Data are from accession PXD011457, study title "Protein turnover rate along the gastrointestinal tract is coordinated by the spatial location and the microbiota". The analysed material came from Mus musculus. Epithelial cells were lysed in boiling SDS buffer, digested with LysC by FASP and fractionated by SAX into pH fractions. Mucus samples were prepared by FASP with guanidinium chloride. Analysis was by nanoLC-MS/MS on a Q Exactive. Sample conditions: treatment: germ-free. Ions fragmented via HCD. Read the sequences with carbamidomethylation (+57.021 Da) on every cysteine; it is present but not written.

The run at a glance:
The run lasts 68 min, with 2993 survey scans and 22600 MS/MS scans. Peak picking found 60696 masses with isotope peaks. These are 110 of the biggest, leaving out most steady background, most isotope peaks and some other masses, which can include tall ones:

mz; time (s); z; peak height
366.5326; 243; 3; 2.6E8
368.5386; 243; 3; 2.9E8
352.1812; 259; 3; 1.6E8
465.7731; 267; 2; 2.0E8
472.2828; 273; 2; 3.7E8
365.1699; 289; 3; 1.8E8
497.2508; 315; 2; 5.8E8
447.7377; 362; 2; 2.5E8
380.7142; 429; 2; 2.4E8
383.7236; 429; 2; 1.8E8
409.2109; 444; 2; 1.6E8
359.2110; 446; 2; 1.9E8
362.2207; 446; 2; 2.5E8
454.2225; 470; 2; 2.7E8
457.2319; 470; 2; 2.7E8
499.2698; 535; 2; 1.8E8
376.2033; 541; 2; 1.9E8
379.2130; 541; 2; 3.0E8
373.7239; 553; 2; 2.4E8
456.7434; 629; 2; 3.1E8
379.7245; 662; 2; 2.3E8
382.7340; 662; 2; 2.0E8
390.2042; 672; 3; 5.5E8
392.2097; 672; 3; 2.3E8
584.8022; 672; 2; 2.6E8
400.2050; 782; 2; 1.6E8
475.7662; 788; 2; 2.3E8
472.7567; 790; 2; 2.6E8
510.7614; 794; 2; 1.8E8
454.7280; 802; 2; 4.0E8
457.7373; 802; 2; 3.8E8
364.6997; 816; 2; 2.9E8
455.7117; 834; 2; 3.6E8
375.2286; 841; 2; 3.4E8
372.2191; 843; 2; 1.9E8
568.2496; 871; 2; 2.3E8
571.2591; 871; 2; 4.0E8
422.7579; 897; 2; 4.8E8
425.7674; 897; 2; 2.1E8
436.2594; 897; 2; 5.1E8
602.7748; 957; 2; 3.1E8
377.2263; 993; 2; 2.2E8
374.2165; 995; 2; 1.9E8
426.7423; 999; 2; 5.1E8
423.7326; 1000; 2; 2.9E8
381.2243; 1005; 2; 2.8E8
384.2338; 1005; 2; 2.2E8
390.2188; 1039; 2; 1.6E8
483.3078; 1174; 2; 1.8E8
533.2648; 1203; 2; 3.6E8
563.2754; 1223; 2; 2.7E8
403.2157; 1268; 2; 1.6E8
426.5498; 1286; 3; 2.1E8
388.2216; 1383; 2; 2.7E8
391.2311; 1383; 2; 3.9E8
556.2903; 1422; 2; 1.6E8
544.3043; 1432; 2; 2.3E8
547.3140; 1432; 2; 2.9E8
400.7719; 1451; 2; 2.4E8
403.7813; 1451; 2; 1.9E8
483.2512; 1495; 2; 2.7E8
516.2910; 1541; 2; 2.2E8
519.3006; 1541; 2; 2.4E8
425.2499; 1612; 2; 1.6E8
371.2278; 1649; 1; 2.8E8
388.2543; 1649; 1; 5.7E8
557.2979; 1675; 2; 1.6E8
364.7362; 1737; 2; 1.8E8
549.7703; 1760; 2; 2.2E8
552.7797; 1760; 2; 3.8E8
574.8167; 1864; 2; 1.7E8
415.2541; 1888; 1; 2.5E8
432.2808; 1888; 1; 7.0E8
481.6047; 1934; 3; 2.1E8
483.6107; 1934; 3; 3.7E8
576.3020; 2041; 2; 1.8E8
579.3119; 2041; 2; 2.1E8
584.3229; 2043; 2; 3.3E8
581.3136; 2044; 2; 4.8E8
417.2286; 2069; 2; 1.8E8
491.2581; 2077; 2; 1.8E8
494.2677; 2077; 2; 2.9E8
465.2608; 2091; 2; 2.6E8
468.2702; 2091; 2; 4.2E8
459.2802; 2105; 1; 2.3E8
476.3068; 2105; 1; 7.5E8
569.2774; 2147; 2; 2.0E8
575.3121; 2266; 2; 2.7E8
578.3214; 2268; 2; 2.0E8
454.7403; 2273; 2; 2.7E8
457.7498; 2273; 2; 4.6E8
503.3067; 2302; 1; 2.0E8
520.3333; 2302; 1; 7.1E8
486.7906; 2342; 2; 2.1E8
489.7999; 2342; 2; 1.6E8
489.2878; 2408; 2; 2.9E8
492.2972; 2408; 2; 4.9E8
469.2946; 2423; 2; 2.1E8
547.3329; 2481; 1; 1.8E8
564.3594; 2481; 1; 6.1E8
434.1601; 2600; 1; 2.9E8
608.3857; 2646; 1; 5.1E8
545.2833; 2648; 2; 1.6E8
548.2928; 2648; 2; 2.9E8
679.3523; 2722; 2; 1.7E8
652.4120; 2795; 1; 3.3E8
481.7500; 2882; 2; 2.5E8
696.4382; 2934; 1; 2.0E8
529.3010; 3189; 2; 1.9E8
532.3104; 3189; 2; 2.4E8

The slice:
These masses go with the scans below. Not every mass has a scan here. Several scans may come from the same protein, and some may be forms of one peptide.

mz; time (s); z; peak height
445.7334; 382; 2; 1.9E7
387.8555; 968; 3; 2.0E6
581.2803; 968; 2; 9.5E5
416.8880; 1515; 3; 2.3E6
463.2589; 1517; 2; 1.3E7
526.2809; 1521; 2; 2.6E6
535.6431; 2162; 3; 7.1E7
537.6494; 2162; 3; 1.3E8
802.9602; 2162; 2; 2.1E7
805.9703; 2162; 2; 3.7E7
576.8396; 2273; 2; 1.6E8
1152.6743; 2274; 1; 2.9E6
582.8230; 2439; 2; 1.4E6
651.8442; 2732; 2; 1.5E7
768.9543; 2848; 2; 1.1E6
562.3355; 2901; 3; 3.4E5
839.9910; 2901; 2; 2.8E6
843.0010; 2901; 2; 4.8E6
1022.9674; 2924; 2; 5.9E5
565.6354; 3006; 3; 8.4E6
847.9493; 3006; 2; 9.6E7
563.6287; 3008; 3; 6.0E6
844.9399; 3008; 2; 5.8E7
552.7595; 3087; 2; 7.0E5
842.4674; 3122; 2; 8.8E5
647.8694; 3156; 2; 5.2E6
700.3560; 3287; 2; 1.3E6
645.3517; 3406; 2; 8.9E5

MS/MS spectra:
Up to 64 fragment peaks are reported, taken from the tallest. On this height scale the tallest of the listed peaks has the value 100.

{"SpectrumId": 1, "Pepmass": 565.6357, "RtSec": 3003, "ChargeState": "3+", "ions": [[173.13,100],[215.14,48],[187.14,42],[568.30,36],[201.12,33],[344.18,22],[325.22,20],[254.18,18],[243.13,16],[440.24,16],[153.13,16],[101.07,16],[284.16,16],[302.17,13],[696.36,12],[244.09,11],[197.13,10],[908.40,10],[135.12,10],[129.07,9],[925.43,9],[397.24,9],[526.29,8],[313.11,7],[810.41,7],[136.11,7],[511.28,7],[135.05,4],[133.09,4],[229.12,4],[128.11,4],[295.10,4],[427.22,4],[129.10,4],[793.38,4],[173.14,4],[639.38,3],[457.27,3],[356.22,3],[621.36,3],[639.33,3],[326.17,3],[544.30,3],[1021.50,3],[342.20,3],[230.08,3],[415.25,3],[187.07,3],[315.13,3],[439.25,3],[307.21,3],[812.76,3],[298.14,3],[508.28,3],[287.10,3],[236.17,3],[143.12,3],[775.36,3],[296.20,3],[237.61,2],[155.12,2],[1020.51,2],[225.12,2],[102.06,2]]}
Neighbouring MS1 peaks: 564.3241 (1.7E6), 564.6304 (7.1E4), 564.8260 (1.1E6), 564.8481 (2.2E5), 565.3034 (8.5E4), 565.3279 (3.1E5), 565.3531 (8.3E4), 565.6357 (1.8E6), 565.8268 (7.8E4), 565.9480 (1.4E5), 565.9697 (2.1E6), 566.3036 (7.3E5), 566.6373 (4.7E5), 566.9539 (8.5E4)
Likeliest peptide: TVTLELLDNGAGADATK[+6.0201] (confidence 0.99)
Ions assigned: 101.07: int GA-CO, 102.06: imm E, 129.07: int GA, 135.12: y1-H2O, 136.11: y1-NH3, 153.13: y1, 173.13: a2, 187.07: int AD, 187.14: int TL-CO, 197.13: int TL-H2O, 201.12: b2, 215.14: int TL, 225.12: int LE-H2O, 229.12: int LD, 230.08: int DN, 236.17: y2-H2O, 243.13: int LE, 244.09: int GAD, 254.18: y2, 284.16: b3-H2O, 287.10: int DNG, 302.17: b3, 307.21: y3-H2O, 315.13: int AGAD, 325.22: y3, 326.17: int TLE-H2O, 342.20: int LLD, 344.18: int TLE, 356.22: int LEL, 397.24: b4-H2O, 415.25: b4, 440.24: y4, 457.27: int TLEL, 511.28: y5, 526.29: b5-H2O, 544.30: b5, 568.30: y6, 639.38: b6-H2O, 696.36: y8, 793.38: y9-NH3, 810.41: y9, 908.40: y10-NH3, 925.43: y10, 1020.51: y11-H2O, 1021.50: y11-NH3

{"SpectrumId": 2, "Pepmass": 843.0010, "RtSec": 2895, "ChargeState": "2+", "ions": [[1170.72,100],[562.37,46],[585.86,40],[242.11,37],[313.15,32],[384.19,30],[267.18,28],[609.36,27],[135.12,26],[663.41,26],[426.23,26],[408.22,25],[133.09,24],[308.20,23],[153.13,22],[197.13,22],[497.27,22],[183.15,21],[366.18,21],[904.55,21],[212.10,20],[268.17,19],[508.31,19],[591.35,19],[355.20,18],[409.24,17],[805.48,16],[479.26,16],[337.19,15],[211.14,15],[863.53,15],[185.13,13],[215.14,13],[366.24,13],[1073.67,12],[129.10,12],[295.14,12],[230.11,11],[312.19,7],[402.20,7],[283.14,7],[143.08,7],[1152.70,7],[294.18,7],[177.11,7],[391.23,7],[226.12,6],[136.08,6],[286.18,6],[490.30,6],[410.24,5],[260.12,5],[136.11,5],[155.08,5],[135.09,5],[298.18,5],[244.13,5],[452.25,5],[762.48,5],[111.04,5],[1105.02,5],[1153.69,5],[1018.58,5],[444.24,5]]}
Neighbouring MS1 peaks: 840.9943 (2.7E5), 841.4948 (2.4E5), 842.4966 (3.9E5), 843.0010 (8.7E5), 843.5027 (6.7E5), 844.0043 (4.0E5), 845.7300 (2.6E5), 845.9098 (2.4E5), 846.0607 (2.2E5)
Likeliest peptide: AASATLPPITVTPVVNK[+6.0201] (confidence 0.99)
Ions assigned: 135.12: y1-H2O, 136.11: y1-NH3, 143.08: b2, 153.13: y1, 183.15: int LP-CO, 197.13: int PV, 211.14: int LP, 212.10: b3-H2O, 215.14: int TL, 230.11: b3, 242.11: int SAT-H2O, 260.12: int SAT, 267.18: y2, 268.17: int ATL-H2O, 283.14: b4-H2O, 286.18: int ATL, 294.18: int TLP-H2O, 298.18: int VTP, 308.20: int LPP, 312.19: int TLP, 366.24: y3, 384.19: b5-H2O, 402.20: b5, 409.24: int TLPP, 410.24: int PVVN, 497.27: b6-H2O, 508.31: int PPITV, 562.37: y5, 585.86: y11++, 609.36: int PPITVT, 663.41: y6, 762.48: y7, 863.53: y8, 1073.67: y10, 1152.70: y11-H2O, 1153.69: y11-NH3, 1170.72: y11

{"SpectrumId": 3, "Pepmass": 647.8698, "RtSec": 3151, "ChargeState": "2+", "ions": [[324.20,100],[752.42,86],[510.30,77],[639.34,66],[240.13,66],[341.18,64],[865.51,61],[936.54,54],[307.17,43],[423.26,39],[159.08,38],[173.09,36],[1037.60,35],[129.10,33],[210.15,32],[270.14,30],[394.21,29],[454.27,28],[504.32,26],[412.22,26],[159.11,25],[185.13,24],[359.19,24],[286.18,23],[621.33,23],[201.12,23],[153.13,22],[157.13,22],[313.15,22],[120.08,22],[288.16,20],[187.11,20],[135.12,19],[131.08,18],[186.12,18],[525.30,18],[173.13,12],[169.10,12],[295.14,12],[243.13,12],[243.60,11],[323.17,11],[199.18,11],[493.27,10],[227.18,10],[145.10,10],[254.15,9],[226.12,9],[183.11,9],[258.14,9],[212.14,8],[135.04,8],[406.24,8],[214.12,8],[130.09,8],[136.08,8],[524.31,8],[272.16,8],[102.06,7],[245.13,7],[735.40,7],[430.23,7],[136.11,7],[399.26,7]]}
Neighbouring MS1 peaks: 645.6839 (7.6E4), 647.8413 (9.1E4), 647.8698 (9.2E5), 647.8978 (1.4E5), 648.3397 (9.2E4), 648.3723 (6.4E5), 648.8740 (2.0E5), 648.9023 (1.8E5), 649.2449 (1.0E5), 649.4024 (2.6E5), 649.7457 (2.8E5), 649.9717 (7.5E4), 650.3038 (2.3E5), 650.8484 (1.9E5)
Likeliest peptide: ASVTALIESVNGK[+6.0201] (confidence 0.99)
Ions assigned: 102.06: imm E, 131.08: a2, 135.12: y1-H2O, 136.11: y1-NH3, 145.10: int TA-CO, 153.13: y1, 157.13: int AL-CO, 159.08: b2, 159.11: int SV-CO, 169.10: int SV-H2O, 173.09: int TA, 173.13: int VT-CO, 183.11: int VT-H2O, 185.13: int AL, 186.12: int VN-CO, 187.11: int SV, 199.18: int LI-CO, 201.12: int VT, 210.15: y2, 214.12: int VN, 227.18: int LI, 240.13: b3-H2O, 243.13: int IE, 254.15: int VTA-H2O, 258.14: b3, 270.14: int SVT-H2O, 272.16: int VTA, 286.18: int TAL, 288.16: int SVT, 307.17: y3-NH3, 324.20: y3, 341.18: b4-H2O, 359.19: b4, 399.26: int TALI, 406.24: y4-NH3, 412.22: b5-H2O, 423.26: y4, 430.23: b5, 493.27: y5-NH3, 510.30: y5, 525.30: b6-H2O, 621.33: y6-H2O, 639.34: y6, 735.40: y7-NH3, 752.42: y7, 865.51: y8, 936.54: y9, 1037.60: y10

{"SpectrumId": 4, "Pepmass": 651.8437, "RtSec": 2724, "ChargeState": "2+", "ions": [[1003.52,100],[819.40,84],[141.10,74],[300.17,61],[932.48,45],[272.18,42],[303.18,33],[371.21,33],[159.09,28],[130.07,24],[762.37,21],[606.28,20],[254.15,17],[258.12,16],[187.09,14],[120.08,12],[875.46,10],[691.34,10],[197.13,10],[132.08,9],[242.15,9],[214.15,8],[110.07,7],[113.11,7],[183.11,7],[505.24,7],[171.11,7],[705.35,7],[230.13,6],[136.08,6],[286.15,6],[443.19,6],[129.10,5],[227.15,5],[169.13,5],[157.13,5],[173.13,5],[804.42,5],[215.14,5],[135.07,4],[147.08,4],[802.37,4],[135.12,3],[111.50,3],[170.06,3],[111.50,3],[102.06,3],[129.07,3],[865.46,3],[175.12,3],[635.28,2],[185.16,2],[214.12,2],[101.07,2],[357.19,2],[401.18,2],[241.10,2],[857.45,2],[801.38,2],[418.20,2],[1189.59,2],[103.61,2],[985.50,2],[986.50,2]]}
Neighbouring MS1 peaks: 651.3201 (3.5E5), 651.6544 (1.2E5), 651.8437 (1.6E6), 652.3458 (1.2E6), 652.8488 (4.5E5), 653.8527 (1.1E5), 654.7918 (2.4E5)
Likeliest peptide: IWALGGVTSDRQ (confidence 0.99)
Ions assigned: 101.07: imm Q, 129.07: y1-H2O, 147.08: y1, 159.09: imm W, 171.11: int LG, 214.12: int GGV, 230.13: int WA-CO, 242.15: int ALG, 258.12: int WA, 272.18: a2, 286.15: y2-NH3, 300.17: b2, 303.18: y2, 371.21: b3, 401.18: y3-NH3, 418.20: y3, 505.24: y4, 606.28: y5, 705.35: y6, 762.37: y7, 801.38: y8-H2O, 802.37: y8-NH3, 819.40: y8, 932.48: y9, 985.50: y10-H2O, 986.50: y10-NH3, 1003.52: y10, 1189.59: y11

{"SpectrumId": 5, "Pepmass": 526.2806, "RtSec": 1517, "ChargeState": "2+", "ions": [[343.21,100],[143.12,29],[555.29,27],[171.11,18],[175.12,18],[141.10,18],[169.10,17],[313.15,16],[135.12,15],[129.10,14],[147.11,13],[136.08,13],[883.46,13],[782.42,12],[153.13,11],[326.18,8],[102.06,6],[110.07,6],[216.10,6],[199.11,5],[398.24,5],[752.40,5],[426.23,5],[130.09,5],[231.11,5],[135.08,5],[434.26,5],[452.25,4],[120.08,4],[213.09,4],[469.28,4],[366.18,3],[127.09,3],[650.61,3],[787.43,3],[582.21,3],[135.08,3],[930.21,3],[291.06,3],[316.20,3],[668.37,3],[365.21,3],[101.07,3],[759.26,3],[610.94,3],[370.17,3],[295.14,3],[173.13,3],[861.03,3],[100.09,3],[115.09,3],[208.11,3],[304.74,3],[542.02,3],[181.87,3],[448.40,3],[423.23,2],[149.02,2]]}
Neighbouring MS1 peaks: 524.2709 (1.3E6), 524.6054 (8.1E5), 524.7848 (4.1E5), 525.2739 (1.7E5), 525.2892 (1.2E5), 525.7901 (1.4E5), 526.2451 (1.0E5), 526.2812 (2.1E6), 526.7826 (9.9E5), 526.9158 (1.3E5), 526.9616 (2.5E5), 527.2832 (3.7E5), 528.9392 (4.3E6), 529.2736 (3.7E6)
Likeliest peptide: APTNLPDPAR (confidence 0.99)
Ions assigned: 141.10: a2, 169.10: b2, 171.11: int PT-CO, 175.12: y1, 199.11: int PT, 213.09: int PD, 216.10: int TN, 295.14: int PTN-H2O, 313.15: int PTN, 326.18: y3-NH3, 343.21: y3, 366.18: b4-H2O, 426.23: int PTNL, 555.29: y5, 668.37: y6, 782.42: y7, 883.46: y8

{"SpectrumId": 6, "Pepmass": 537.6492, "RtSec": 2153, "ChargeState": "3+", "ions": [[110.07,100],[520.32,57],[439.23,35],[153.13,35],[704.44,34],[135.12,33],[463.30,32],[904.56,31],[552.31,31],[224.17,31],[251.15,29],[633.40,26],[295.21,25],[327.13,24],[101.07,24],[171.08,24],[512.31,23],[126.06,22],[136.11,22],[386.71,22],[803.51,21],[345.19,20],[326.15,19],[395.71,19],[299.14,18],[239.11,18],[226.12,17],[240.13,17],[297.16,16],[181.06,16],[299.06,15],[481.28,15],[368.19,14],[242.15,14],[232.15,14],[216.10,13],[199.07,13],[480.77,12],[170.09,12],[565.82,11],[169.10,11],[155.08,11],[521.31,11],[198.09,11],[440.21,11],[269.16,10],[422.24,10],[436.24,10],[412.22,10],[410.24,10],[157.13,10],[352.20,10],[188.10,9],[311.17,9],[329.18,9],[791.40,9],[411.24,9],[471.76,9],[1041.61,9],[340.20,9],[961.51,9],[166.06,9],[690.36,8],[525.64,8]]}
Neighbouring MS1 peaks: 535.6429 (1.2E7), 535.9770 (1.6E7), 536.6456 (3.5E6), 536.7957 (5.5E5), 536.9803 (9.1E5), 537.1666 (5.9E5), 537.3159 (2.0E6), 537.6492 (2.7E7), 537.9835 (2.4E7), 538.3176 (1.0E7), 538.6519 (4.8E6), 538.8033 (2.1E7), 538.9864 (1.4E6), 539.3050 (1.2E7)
Likeliest peptide: QSGAIIHTVALGPAAAK[+6.0201] (confidence 0.99)
Ions assigned: 101.07: a1, 110.07: imm H, 135.12: y1-H2O, 136.11: y1-NH3, 153.13: y1, 155.08: int GP, 169.10: int PA, 188.10: a2, 198.09: b2-H2O, 199.07: b2-NH3, 216.10: b2, 224.17: y2, 226.12: int GPA, 232.15: y5++, 239.11: int HT, 240.13: int PAA, 242.15: int GAI, 251.15: int IH, 295.21: y3, 297.16: int GPAA, 311.17: int PAAA, 326.15: b4-H2O, 327.13: b4-NH3, 329.18: int SGAI, 345.19: b7-H2O++, 352.20: int IHT, 395.71: b8-H2O++, 439.23: b5-H2O, 440.21: b5-NH3, 463.30: y5, 480.77: b10-H2O++, 512.31: y11-H2O++, 520.32: y6, 521.31: y11++, 552.31: b6-H2O, 565.82: b12-H2O++, 633.40: y7, 690.36: b7-NH3, 704.44: y8, 791.40: b8-NH3, 803.51: y9, 904.56: y10, 961.51: b10-NH3, 1041.61: y11

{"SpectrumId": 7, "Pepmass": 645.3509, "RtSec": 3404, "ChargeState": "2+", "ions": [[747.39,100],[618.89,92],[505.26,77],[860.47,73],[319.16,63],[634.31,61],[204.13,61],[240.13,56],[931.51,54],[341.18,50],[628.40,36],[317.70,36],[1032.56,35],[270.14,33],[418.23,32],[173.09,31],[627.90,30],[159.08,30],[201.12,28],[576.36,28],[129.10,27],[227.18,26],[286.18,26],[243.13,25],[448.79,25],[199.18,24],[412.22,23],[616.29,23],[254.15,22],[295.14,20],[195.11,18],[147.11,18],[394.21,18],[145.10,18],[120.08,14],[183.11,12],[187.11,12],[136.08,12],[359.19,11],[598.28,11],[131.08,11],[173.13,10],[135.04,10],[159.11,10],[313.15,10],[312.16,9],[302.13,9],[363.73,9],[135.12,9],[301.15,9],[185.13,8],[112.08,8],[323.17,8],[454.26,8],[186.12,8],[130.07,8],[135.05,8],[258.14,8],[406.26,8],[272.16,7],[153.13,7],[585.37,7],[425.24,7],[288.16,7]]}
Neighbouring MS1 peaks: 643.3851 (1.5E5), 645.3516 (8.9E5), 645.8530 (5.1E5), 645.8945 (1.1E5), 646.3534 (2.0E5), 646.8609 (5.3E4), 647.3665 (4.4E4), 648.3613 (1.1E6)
Against scan 3, the neutral mass is about 5.04 Da lighter. Recurring here: scan 3's b2, b3 and b4. Moved by the same mass: that scan's y3 to 319.16, y4 to 418.23, y5 to 505.26, y6 to 634.31, y7 to 747.39.
Likeliest peptide: ASVTALIESVN[+0.9840]GK (confidence 0.99)
Ions assigned: 129.10: y1-H2O, 131.08: a2, 145.10: int TA-CO, 147.11: y1, 159.08: b2, 173.09: int TA, 173.13: int VT-CO, 183.11: int VT-H2O, 185.13: int AL, 186.12: y2-H2O, 187.11: y2-NH3, 199.18: int LI-CO, 201.12: int VT, 204.13: y2, 227.18: int LI, 240.13: b3-H2O, 243.13: int IE, 254.15: int VTA-H2O, 258.14: b3, 270.14: int SVT-H2O, 272.16: int VTA, 286.18: int TAL, 288.16: int SVT, 301.15: y3-H2O, 302.13: y3-NH3, 319.16: y3, 341.18: b4-H2O, 359.19: b4, 412.22: b5-H2O, 418.23: y4, 505.26: y5, 616.29: y6-H2O, 634.31: y6, 747.39: y7, 860.47: y8, 931.51: y9, 1032.56: y10

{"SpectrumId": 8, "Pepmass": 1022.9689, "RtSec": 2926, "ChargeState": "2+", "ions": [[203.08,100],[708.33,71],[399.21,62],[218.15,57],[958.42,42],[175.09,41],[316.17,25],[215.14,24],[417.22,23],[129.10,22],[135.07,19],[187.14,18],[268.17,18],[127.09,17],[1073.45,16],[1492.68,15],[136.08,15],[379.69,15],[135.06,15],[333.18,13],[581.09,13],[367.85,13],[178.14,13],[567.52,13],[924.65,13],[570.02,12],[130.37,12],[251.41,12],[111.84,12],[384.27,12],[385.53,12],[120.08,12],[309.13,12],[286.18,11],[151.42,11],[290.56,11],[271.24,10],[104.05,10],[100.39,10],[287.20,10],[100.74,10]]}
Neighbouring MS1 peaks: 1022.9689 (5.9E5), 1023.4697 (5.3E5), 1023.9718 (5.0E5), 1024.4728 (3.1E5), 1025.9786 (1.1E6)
Likeliest peptide: AMITLGQEQDSYGGNFDAK (confidence 0.90)
Ions assigned: 104.05: imm M, 120.08: imm F, 129.10: y1-H2O, 136.08: imm Y, 175.09: a2, 187.14: int IT-CO, 203.08: b2, 215.14: int IT, 218.15: y2, 316.17: b3, 333.18: y3, 399.21: b4-H2O, 417.22: b4, 708.33: y7, 958.42: y9, 1073.45: y10

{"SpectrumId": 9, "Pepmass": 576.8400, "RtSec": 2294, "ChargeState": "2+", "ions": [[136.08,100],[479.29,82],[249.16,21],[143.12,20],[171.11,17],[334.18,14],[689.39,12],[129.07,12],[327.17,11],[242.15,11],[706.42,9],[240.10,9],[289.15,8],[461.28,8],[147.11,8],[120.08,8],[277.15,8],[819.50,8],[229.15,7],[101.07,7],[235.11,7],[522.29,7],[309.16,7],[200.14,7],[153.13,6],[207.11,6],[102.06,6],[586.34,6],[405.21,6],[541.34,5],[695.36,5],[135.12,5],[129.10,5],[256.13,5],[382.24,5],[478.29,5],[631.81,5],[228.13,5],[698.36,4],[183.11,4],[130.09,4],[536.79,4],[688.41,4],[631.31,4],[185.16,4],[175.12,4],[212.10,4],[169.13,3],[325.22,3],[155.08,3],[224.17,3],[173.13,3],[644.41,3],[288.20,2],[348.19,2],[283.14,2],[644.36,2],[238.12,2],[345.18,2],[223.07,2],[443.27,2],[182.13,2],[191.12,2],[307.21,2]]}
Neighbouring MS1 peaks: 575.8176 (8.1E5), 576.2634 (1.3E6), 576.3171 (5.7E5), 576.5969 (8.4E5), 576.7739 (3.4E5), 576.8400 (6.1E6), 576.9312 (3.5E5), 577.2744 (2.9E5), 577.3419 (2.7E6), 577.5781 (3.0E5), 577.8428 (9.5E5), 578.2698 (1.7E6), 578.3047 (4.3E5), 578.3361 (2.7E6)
Likeliest peptide: VAYLQVPGTAK[+6.0201] (confidence 0.99)
Ions assigned: 101.07: imm Q, 135.12: y1-H2O, 136.08: imm Y, 143.12: a2, 153.13: y1, 155.08: int PG, 171.11: b2, 200.14: int QV-CO, 207.11: int AY-CO, 224.17: y2, 228.13: int QV, 235.11: int AY, 238.12: int PGT-H2O, 242.15: int LQ, 249.16: int YL-CO, 256.13: int PGT, 277.15: int YL, 307.21: y3-H2O, 325.22: y3, 327.17: int PGTA, 334.18: b3, 348.19: int AYL, 382.24: y4, 405.21: int YLQ, 461.28: y5-H2O, 479.29: y5, 688.41: y7-H2O, 689.39: y7-NH3, 706.42: y7, 819.50: y8

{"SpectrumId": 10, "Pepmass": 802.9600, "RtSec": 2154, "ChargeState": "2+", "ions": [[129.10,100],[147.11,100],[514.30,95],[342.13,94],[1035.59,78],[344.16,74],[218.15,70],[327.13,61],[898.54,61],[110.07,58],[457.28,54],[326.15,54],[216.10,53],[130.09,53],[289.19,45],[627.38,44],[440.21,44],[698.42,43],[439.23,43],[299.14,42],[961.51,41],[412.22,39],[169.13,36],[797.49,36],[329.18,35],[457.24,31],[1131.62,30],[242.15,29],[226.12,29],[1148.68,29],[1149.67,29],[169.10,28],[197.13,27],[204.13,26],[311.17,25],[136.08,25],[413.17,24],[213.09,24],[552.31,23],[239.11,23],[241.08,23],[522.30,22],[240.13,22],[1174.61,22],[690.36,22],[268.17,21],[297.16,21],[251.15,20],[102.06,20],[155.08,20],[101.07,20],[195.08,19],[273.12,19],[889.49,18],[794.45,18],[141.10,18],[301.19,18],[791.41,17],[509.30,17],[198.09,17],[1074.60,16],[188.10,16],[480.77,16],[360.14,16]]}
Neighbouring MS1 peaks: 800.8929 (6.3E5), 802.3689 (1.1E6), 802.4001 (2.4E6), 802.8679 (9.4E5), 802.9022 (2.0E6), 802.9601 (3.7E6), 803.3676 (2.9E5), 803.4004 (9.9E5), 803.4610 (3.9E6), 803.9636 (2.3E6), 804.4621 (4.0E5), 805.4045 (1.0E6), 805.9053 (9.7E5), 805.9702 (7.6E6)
Relative to scan 6, this peptide measures about 6.02 Da lighter. Shared peaks include that scan's b2. Moved by the same mass: scan 6's y1 to 147.11, y2 to 218.15, y3 to 289.19, y5 to 457.28, y6 to 514.30.
Likeliest peptide: QSGAIIHTVALGPAAAK (confidence 0.99)
Ions assigned: 101.07: a1, 110.07: imm H, 129.10: y1-H2O, 130.09: y1-NH3, 141.10: int PA-CO, 147.11: y1, 155.08: int GP, 169.10: int PA, 188.10: a2, 198.09: b2-H2O, 216.10: b2, 218.15: y2, 226.12: int GPA, 239.11: int HT, 240.13: int PAA, 242.15: int GAI, 251.15: int IH, 268.17: int LGP, 273.12: b3, 289.19: y3, 297.16: int GPAA, 311.17: int PAAA, 326.15: b4-H2O, 327.13: b4-NH3, 329.18: int SGAI, 344.16: b4, 439.23: b5-H2O, 440.21: b5-NH3, 457.24: b5, 457.28: y5, 480.77: b10-H2O++, 509.30: y11-H2O++, 514.30: y6, 552.31: b6-H2O, 627.38: y7, 690.36: b7-NH3, 698.42: y8, 791.41: b8-NH3, 794.45: prec-NH3++, 797.49: y9, 889.49: b9-H2O, 898.54: y10, 961.51: b10-NH3, 1035.59: y11, 1131.62: b12-NH3, 1148.68: y12

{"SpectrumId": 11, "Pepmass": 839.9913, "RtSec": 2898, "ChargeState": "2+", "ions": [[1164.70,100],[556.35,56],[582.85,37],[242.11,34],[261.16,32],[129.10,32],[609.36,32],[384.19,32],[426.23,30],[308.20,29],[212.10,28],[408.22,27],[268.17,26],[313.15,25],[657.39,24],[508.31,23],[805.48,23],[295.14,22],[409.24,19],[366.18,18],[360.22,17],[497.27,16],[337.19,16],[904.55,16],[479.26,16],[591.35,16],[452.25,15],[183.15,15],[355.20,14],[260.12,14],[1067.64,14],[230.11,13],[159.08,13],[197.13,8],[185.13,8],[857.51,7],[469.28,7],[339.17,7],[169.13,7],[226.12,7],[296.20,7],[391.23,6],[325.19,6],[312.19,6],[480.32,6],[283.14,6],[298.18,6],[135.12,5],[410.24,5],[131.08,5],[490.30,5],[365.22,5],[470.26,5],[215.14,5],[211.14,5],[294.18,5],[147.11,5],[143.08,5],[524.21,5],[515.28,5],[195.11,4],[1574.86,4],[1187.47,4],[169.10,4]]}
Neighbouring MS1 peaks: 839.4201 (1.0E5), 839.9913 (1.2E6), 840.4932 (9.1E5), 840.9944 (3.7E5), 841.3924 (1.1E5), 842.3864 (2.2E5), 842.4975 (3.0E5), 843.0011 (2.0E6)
Against scan 2, this peptide measures about 6.02 Da lighter. Shared peaks include scan 2's b2 and b3. Moved by the same mass: that scan's y1 to 147.11, y2 to 261.16, y3 to 360.22, y5 to 556.35, y6 to 657.39.
Likeliest peptide: AASATLPPITVTPVVNK (confidence 0.99)
Ions assigned: 129.10: y1-H2O, 143.08: b2, 147.11: y1, 212.10: b3-H2O, 230.11: b3, 242.11: int SAT-H2O, 260.12: int SAT, 261.16: y2, 283.14: b4-H2O, 294.18: int TLP-H2O, 296.20: int PVV, 298.18: int VTP, 308.20: int LPP, 312.19: int TLP, 360.22: y3, 384.19: b5-H2O, 409.24: int TLPP, 410.24: int PVVN, 497.27: b6-H2O, 508.31: int PPITV, 515.28: b6, 556.35: y5, 582.85: y11++, 609.36: int PPITVT, 657.39: y6, 857.51: y8, 1067.64: y10, 1164.70: y11

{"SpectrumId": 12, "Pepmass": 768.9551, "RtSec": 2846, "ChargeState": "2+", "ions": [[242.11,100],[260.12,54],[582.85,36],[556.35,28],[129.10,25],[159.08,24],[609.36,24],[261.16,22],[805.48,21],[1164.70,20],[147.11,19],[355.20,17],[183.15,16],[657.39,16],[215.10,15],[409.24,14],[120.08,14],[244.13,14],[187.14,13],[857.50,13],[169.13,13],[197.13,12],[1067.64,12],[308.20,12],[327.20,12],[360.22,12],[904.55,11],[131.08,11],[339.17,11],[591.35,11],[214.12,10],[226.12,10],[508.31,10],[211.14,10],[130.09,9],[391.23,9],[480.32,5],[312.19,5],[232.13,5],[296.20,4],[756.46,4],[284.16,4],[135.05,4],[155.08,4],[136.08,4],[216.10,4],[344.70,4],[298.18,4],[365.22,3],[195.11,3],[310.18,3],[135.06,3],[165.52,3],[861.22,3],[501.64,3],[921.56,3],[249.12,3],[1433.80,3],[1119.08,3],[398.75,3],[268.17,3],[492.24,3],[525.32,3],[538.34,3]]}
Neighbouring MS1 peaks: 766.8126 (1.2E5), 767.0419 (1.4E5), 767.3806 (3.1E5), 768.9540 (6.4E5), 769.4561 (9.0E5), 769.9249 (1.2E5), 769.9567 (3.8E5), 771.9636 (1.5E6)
Against scan 11, this peptide measures about 142.07 Da lighter. Recurring here: that scan's y2, y3, y5, y6, y8, y10, y11 and y11++.
Likeliest peptide: SATLPPITVTPVVNK (confidence 0.99)
Ions assigned: 129.10: y1-H2O, 130.09: y1-NH3, 131.08: a2, 147.11: y1, 159.08: b2, 169.13: int PV-CO, 183.15: int LP-CO, 195.11: int PP, 197.13: int PV, 211.14: int LP, 214.12: int VN, 232.13: a3, 242.11: b3-H2O, 244.13: y2-NH3, 260.12: b3, 261.16: y2, 296.20: int PVV, 298.18: int VTP, 308.20: int LPP, 312.19: int TLP, 355.20: b4-H2O, 360.22: y3, 409.24: int TLPP, 508.31: int PPITV, 525.32: y10-H2O++, 556.35: y5, 582.85: y11++, 609.36: int PPITVT, 657.39: y6, 756.46: y7, 857.50: y8, 1067.64: y10, 1164.70: y11

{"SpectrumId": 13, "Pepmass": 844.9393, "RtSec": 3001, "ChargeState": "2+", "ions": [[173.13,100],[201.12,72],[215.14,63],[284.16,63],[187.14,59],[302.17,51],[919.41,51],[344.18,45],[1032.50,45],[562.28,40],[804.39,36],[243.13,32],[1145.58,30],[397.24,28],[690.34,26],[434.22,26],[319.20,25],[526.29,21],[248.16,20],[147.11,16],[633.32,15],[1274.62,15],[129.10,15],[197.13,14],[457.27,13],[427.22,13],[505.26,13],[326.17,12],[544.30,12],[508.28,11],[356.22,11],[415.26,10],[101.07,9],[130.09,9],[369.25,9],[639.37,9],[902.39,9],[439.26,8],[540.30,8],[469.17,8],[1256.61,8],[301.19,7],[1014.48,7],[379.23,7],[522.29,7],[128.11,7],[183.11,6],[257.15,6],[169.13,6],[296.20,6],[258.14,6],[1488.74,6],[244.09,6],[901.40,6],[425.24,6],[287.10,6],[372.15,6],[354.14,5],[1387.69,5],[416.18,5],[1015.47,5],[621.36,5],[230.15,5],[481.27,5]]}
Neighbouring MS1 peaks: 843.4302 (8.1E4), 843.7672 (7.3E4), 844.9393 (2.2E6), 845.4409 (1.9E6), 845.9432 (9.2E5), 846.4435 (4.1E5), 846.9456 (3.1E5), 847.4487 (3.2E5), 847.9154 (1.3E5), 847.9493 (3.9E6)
Relative to scan 1, this peptide measures about 6.02 Da lighter. Recurring here: that scan's b2, b3, b4 and b5. Shifted by that mass: scan 1's y1 to 147.11, y2 to 248.16, y3 to 319.20, y4 to 434.22, y5 to 505.26.
Likeliest peptide: TVTLELLDNGAGADATK (confidence 0.99)
Ions assigned: 129.10: y1-H2O, 130.09: y1-NH3, 147.11: y1, 173.13: a2, 183.11: b2-H2O, 187.14: int TL-CO, 197.13: int TL-H2O, 201.12: b2, 215.14: int TL, 230.15: y2-H2O, 243.13: int LE, 244.09: int GAD, 248.16: y2, 284.16: b3-H2O, 287.10: int DNG, 301.19: y3-H2O, 302.17: b3, 319.20: y3, 326.17: int TLE-H2O, 344.18: int TLE, 356.22: int LEL, 397.24: b4-H2O, 415.26: b4, 434.22: y4, 457.27: int TLEL, 505.26: y5, 526.29: b5-H2O, 544.30: b5, 562.28: y6, 633.32: y7, 639.37: b6-H2O, 690.34: y8, 804.39: y9, 901.40: y10-H2O, 902.39: y10-NH3, 919.41: y10, 1014.48: y11-H2O, 1015.47: y11-NH3, 1032.50: y11, 1145.58: y12, 1256.61: y13-H2O, 1274.62: y13

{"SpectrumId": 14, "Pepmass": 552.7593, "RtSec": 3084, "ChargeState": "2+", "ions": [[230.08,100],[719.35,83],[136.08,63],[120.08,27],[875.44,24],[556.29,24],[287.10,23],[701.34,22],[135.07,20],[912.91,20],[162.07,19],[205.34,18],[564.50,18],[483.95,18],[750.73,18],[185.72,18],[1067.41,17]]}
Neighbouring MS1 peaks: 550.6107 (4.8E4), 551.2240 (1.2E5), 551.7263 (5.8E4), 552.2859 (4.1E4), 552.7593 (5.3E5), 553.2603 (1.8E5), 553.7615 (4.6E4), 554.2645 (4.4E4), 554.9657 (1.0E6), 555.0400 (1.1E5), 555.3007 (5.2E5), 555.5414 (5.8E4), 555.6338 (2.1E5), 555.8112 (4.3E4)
Likeliest peptide: NDGVYSRFF (confidence 0.99)
Ions assigned: 120.08: imm F, 136.08: imm Y, 230.08: b2, 287.10: b3, 556.29: y4, 701.34: y5-H2O, 719.35: y5, 875.44: y7

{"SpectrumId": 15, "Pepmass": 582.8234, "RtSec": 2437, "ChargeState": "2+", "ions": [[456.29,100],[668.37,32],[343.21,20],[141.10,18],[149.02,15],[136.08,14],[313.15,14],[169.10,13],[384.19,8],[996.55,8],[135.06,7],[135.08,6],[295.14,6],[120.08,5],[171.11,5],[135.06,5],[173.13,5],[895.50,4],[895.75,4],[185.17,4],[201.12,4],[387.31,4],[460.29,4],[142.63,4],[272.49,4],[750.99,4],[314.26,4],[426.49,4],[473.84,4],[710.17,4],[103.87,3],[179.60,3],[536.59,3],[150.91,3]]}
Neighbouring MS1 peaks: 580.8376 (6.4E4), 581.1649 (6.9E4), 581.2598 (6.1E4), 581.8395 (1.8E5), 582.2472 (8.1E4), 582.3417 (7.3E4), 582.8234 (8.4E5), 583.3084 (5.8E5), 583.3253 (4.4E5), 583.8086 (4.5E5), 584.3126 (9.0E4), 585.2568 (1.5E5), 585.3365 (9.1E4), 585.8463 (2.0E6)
Compared with scan 5, this peptide measures about 113.09 Da heavier. The peaks in common include scan 5's b2. Shifted by that mass: scan 5's y3 to 456.29 (y4 here), y5 to 668.37 (y6 here), y7 to 895.50 (y8 here), y8 to 996.55 (y9 here).
Likeliest peptide: APTNLPDPARI (confidence 0.99)
Ions assigned: 141.10: a2, 169.10: b2, 295.14: int PTN-H2O, 313.15: int PTN, 384.19: b4, 456.29: y4, 668.37: y6, 895.50: y8, 996.55: y9

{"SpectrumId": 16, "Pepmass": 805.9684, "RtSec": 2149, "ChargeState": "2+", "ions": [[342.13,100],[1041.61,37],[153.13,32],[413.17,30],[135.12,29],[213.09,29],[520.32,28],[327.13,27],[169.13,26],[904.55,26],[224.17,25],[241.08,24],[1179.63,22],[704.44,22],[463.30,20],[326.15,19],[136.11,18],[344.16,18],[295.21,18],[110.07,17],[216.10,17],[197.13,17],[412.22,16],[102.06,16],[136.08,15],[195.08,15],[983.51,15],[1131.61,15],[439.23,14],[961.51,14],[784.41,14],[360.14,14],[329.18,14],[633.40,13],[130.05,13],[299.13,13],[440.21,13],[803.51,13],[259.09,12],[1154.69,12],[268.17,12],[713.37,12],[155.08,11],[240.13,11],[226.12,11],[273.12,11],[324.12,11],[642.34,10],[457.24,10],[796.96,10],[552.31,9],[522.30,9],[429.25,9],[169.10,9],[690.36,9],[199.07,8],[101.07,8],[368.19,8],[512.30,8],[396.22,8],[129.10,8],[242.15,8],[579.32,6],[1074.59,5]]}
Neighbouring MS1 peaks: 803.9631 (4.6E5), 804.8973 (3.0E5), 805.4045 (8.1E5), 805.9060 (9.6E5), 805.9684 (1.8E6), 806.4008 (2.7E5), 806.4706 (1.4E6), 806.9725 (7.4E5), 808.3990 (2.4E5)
Same neutral mass as scan 6, at another charge and at about the same time. The peaks in common include that scan's y3, y5, y6, y7, y8, y9, y10 and y11.
Likeliest peptide: QSGAIIHTVALGPAAAK[+6.0201] (confidence 0.99)
Ions assigned: 101.07: a1, 110.07: imm H, 135.12: y1-H2O, 136.11: y1-NH3, 153.13: y1, 155.08: int GP, 169.10: int PA, 199.07: b2-NH3, 216.10: b2, 224.17: y2, 226.12: int GPA, 240.13: int PAA, 242.15: int GAI, 268.17: int LGP, 273.12: b3, 295.21: y3, 326.15: b4-H2O, 327.13: b4-NH3, 329.18: int SGAI, 344.16: b4, 429.25: a5, 439.23: b5-H2O, 440.21: b5-NH3, 457.24: b5, 463.30: y5, 512.30: y11-H2O++, 520.32: y6, 552.31: b6-H2O, 633.40: y7, 690.36: b7-NH3, 704.44: y8, 796.96: prec-H2O++, 803.51: y9, 904.55: y10, 961.51: b10-NH3, 1041.61: y11, 1074.59: b11-NH3, 1131.61: b12-NH3, 1154.69: y12

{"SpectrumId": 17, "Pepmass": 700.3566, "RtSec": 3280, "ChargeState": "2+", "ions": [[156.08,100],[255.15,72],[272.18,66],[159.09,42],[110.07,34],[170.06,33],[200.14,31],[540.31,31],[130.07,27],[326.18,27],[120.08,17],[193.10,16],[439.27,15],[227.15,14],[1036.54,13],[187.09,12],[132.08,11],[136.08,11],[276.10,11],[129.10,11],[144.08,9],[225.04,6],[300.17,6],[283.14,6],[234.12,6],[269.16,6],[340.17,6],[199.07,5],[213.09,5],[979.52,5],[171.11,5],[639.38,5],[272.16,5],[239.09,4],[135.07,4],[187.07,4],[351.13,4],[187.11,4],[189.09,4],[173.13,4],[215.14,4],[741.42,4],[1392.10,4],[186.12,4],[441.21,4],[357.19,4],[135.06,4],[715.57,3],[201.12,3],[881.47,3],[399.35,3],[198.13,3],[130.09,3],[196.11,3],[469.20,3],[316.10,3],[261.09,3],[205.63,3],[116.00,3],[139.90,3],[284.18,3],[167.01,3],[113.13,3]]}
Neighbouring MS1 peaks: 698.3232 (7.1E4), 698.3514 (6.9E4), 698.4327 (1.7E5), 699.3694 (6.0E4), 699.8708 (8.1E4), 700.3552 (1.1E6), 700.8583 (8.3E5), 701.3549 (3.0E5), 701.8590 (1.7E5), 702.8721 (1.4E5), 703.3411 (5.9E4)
Likeliest peptide: WLGEM[+15.9949]QVTLGLH (confidence 0.99)
Ions assigned: 110.07: imm H, 156.08: y1, 159.09: imm W, 171.11: int LG, 173.13: int VT-CO, 187.07: int GE, 201.12: int VT, 215.14: int TL, 269.16: y2, 272.16: int TLG, 272.18: a2, 276.10: int M[+15.9949]Q, 300.17: b2, 326.18: y3, 357.19: b3, 439.27: y4, 540.31: y5, 639.38: y6, 979.52: y9-CH4SO, 1036.54: y10-CH4SO

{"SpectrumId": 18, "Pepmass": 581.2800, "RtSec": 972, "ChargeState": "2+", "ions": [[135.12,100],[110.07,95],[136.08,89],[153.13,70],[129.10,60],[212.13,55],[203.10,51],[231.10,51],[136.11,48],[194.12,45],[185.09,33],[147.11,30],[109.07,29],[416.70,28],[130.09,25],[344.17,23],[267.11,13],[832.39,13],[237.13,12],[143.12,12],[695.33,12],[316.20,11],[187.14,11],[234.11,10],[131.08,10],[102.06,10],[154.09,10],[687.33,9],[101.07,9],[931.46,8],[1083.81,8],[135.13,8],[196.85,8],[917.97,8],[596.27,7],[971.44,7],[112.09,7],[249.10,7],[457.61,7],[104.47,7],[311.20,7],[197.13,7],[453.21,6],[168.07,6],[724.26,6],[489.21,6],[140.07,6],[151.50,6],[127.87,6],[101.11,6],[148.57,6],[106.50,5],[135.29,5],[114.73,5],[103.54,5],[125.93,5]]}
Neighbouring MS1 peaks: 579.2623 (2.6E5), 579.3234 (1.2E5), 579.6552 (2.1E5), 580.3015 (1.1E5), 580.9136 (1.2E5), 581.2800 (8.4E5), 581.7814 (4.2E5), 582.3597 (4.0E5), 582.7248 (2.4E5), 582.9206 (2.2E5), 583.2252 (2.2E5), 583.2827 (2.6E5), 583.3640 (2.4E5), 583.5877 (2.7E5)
Likeliest peptide: TEVHESYYK[+6.0201] (confidence 0.99)
Ions assigned: 102.06: imm E, 110.07: imm H, 135.12: y1-H2O, 136.08: imm Y, 136.11: y1-NH3, 153.13: y1, 203.10: a2, 231.10: b2, 237.13: int VH, 249.10: int HE-H2O, 267.11: int HE, 316.20: y2, 416.70: y6++, 453.21: int VHES, 596.27: b5, 695.33: y5, 832.39: y6, 931.46: y7

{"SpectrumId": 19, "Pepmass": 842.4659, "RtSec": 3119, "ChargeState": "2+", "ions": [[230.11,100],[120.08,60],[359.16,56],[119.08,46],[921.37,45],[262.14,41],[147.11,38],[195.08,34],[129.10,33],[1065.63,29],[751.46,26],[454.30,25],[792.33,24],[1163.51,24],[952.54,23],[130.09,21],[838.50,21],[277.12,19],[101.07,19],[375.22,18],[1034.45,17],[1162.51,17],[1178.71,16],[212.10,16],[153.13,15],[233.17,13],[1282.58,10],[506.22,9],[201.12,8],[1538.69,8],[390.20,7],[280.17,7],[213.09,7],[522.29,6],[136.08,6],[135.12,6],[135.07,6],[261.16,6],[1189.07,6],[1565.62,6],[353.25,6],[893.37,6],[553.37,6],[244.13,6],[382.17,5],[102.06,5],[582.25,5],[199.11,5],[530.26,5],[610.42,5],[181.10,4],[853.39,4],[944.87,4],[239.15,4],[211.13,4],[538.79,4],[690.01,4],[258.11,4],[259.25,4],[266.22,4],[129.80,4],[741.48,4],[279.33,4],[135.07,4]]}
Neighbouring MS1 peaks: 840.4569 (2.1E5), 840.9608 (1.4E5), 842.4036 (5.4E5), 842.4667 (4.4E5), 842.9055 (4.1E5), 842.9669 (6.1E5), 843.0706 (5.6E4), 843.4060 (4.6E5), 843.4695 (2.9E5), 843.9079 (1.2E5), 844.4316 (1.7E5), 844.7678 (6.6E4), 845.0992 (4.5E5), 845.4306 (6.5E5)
Likeliest peptide: TQEFILNSPTVTSIK[+6.0201] (confidence 0.99)
Ions assigned: 101.07: imm Q, 102.06: imm E, 120.08: imm F, 135.12: y1-H2O, 153.13: y1, 181.10: int PT-H2O, 199.11: int PT, 201.12: int TV, 212.10: b2-H2O, 213.09: b2-NH3, 230.11: b2, 233.17: int FI-CO, 258.11: int QE, 261.16: int FI, 266.22: y2, 277.12: int EF, 353.25: y3, 359.16: b3, 390.20: int EFI, 454.30: y4, 506.22: b4, 553.37: y5, 751.46: y7, 838.50: y8, 952.54: y9, 1065.63: y10, 1178.71: y11

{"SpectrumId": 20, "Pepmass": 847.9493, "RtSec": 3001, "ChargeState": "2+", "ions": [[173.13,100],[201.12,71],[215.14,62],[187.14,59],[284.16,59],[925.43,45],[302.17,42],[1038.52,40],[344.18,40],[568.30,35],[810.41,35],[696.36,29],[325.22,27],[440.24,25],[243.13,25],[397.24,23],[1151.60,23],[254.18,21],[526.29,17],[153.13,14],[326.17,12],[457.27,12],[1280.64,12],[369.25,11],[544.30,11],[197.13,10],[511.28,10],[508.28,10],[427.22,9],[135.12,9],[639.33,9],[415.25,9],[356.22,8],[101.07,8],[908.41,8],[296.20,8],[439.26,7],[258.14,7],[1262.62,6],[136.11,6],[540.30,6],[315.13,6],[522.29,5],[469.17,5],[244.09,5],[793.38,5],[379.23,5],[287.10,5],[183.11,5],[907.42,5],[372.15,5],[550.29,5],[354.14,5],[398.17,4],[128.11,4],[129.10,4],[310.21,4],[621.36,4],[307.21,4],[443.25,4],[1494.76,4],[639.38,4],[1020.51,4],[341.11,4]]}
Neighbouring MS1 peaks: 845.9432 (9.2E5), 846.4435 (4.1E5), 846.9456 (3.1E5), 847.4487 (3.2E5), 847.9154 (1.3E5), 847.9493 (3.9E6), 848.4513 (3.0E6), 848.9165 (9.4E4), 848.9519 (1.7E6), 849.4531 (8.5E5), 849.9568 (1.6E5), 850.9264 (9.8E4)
Same neutral mass as scan 1, at another charge and at about the same time. Recurring here: scan 1's y2, y3, y4, y5, y6, y8, y9 and y10.
Likeliest peptide: TVTLELLDNGAGADATK[+6.0201] (confidence 0.99)
Ions assigned: 135.12: y1-H2O, 136.11: y1-NH3, 153.13: y1, 173.13: a2, 183.11: b2-H2O, 187.14: int TL-CO, 197.13: int TL-H2O, 201.12: b2, 215.14: int TL, 243.13: int LE, 244.09: int GAD, 254.18: y2, 284.16: b3-H2O, 287.10: int DNG, 302.17: b3, 307.21: y3-H2O, 315.13: int AGAD, 325.22: y3, 326.17: int TLE-H2O, 344.18: int TLE, 356.22: int LEL, 397.24: b4-H2O, 415.25: b4, 440.24: y4, 443.25: int VTLE, 457.27: int TLEL, 511.28: y5, 526.29: b5-H2O, 544.30: b5, 550.29: y6-H2O, 568.30: y6, 639.38: b6-H2O, 696.36: y8, 793.38: y9-NH3, 810.41: y9, 907.42: y10-H2O, 908.41: y10-NH3, 925.43: y10, 1020.51: y11-H2O, 1038.52: y11, 1151.60: y12, 1262.62: y13-H2O, 1280.64: y13, 1494.76: y15

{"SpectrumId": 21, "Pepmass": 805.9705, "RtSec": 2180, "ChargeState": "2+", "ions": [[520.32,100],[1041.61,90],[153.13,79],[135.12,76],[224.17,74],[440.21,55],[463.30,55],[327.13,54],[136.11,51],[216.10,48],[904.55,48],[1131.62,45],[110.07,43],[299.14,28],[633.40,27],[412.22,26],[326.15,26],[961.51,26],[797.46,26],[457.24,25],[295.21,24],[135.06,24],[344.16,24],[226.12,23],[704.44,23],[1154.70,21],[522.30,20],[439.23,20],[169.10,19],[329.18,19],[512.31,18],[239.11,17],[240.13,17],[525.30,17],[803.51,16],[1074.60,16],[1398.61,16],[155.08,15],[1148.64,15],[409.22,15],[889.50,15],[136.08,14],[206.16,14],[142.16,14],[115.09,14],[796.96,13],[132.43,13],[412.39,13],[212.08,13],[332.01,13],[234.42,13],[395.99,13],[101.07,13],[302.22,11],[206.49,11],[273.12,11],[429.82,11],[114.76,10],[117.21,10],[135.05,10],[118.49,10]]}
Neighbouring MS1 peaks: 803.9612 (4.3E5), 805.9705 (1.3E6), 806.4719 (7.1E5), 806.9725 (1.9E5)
The same neutral mass as scan 6, at another charge and at about the same time. The peaks in common include that scan's y3, y5, y6, y7, y8, y9, y10 and y11.
Likeliest peptide: QSGAIIHTVALGPAAAK[+6.0201] (confidence 0.99)
Ions assigned: 101.07: a1, 110.07: imm H, 135.12: y1-H2O, 136.11: y1-NH3, 153.13: y1, 155.08: int GP, 169.10: int PA, 206.16: y2-H2O, 216.10: b2, 224.17: y2, 226.12: int GPA, 239.11: int HT, 240.13: int PAA, 273.12: b3, 295.21: y3, 326.15: b4-H2O, 327.13: b4-NH3, 329.18: int SGAI, 344.16: b4, 409.22: int HTVA, 439.23: b5-H2O, 440.21: b5-NH3, 457.24: b5, 463.30: y5, 512.31: y11-H2O++, 520.32: y6, 633.40: y7, 704.44: y8, 796.96: prec-H2O++, 797.46: prec-NH3++, 803.51: y9, 889.50: b9-H2O, 904.55: y10, 961.51: b10-NH3, 1041.61: y11, 1074.60: b11-NH3, 1131.62: b12-NH3, 1148.64: b12, 1154.70: y12

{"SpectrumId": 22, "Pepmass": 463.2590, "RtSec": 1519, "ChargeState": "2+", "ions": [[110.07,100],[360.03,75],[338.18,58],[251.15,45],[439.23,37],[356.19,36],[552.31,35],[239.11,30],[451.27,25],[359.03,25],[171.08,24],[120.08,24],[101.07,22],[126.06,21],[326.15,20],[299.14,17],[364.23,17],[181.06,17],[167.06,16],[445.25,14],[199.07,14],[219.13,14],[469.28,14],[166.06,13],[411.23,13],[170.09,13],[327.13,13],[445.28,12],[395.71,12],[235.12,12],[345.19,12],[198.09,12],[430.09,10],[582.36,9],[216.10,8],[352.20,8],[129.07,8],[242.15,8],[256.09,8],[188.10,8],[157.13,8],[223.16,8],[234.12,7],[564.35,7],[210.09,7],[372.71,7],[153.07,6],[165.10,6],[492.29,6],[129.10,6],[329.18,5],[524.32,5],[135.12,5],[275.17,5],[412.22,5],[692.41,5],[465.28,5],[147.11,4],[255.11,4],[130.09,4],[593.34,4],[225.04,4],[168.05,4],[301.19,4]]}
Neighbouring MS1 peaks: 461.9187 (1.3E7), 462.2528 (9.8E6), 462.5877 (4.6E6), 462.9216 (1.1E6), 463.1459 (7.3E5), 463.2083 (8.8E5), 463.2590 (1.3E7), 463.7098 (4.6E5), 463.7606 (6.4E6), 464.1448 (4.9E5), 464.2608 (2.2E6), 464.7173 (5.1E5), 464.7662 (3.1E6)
Compared with scan 10, the neutral mass is about 679.40 Da lighter. The peaks in common include scan 10's b2. Moved by the same mass: that scan's y10 to 219.13 (y2 here), y11 to 356.19 (y3 here), y12 to 469.28 (y4 here).
Likeliest peptide: QSGAIIHTV (confidence 0.99)
Ions assigned: 101.07: a1, 110.07: imm H, 129.07: int GA, 188.10: a2, 198.09: b2-H2O, 199.07: b2-NH3, 216.10: b2, 219.13: y2, 223.16: int IH-CO, 239.11: int HT, 242.15: int GAI, 251.15: int IH, 255.11: b3-H2O, 256.09: b3-NH3, 326.15: b4-H2O, 327.13: b4-NH3, 329.18: int SGAI, 338.18: y3-H2O, 345.19: b7-H2O++, 352.20: int IHT, 356.19: y3, 364.23: int IIH, 395.71: b8-H2O++, 439.23: b5-H2O, 451.27: y4-H2O, 465.28: int IIHT, 469.28: y4, 552.31: b6-H2O, 564.35: y5-H2O, 582.36: y5, 692.41: y7-H2O

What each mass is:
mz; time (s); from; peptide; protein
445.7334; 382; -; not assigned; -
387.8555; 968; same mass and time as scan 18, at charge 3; TEVHESYYK[+6.0201]; Acox1
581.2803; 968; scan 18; TEVHESYYK[+6.0201]; Acox1
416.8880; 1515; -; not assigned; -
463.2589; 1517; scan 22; QSGAIIHTV; Clca1
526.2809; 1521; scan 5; APTNLPDPAR; Mptx1
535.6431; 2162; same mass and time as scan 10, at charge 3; QSGAIIHTVALGPAAAK; Clca1
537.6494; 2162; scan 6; QSGAIIHTVALGPAAAK[+6.0201]; Clca1
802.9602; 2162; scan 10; QSGAIIHTVALGPAAAK; Clca1
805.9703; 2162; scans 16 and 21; QSGAIIHTVALGPAAAK[+6.0201]; Clca1
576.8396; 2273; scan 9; VAYLQVPGTAK[+6.0201]; Clca1
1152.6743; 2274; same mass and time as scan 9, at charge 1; VAYLQVPGTAK[+6.0201]; Clca1
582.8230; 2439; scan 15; APTNLPDPARI; Mptx1
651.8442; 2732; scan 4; IWALGGVTSDRQ; Clca1
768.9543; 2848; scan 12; SATLPPITVTPVVNK; Clca1
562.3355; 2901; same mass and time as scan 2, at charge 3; AASATLPPITVTPVVNK[+6.0201]; Clca1
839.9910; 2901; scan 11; AASATLPPITVTPVVNK; Clca1
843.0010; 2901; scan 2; AASATLPPITVTPVVNK[+6.0201]; Clca1
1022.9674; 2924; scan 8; AMITLGQEQDSYGGNFDAK; Mptx1
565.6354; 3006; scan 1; TVTLELLDNGAGADATK[+6.0201]; Clca1
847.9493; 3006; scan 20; TVTLELLDNGAGADATK[+6.0201]; Clca1
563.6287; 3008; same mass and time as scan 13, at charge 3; TVTLELLDNGAGADATK; Clca1
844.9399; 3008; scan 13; TVTLELLDNGAGADATK; Clca1
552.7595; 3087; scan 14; NDGVYSRFF; Clca1
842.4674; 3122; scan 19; TQEFILNSPTVTSIK[+6.0201]; Acox1
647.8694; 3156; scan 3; ASVTALIESVNGK[+6.0201]; Clca1
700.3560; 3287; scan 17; WLGEM[+15.9949]QVTLGLH; Clca1
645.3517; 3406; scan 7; ASVTALIESVN[+0.9840]GK; Clca1

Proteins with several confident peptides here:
- Scans 1, 2, 3, 4, 6, 7, 9, 10, 11, 12, 13, 14, 16, 17, 20, 21 and 22: 10 peptides of Calcium-activated chloride channel regulator 1 (Clca1, Q9D7Z6). These scans cover residues 428-444, 551-561, 584-600, 625-663, 676-687 and 902-913 of its 913 residues.
- Scans 5, 8 and 15: 3 peptides of Pentraxin family member (Mptx1, A0A0R4J077). These scans cover residues 103-113 and 148-166 of its 219 residues.
- Scans 18 and 19: 2 peptides of Peroxisomal acyl-coenzyme A oxidase 1 (Acox1, Q9R0H0). These scans cover residues 160-174 and 644-652 of its 661 residues.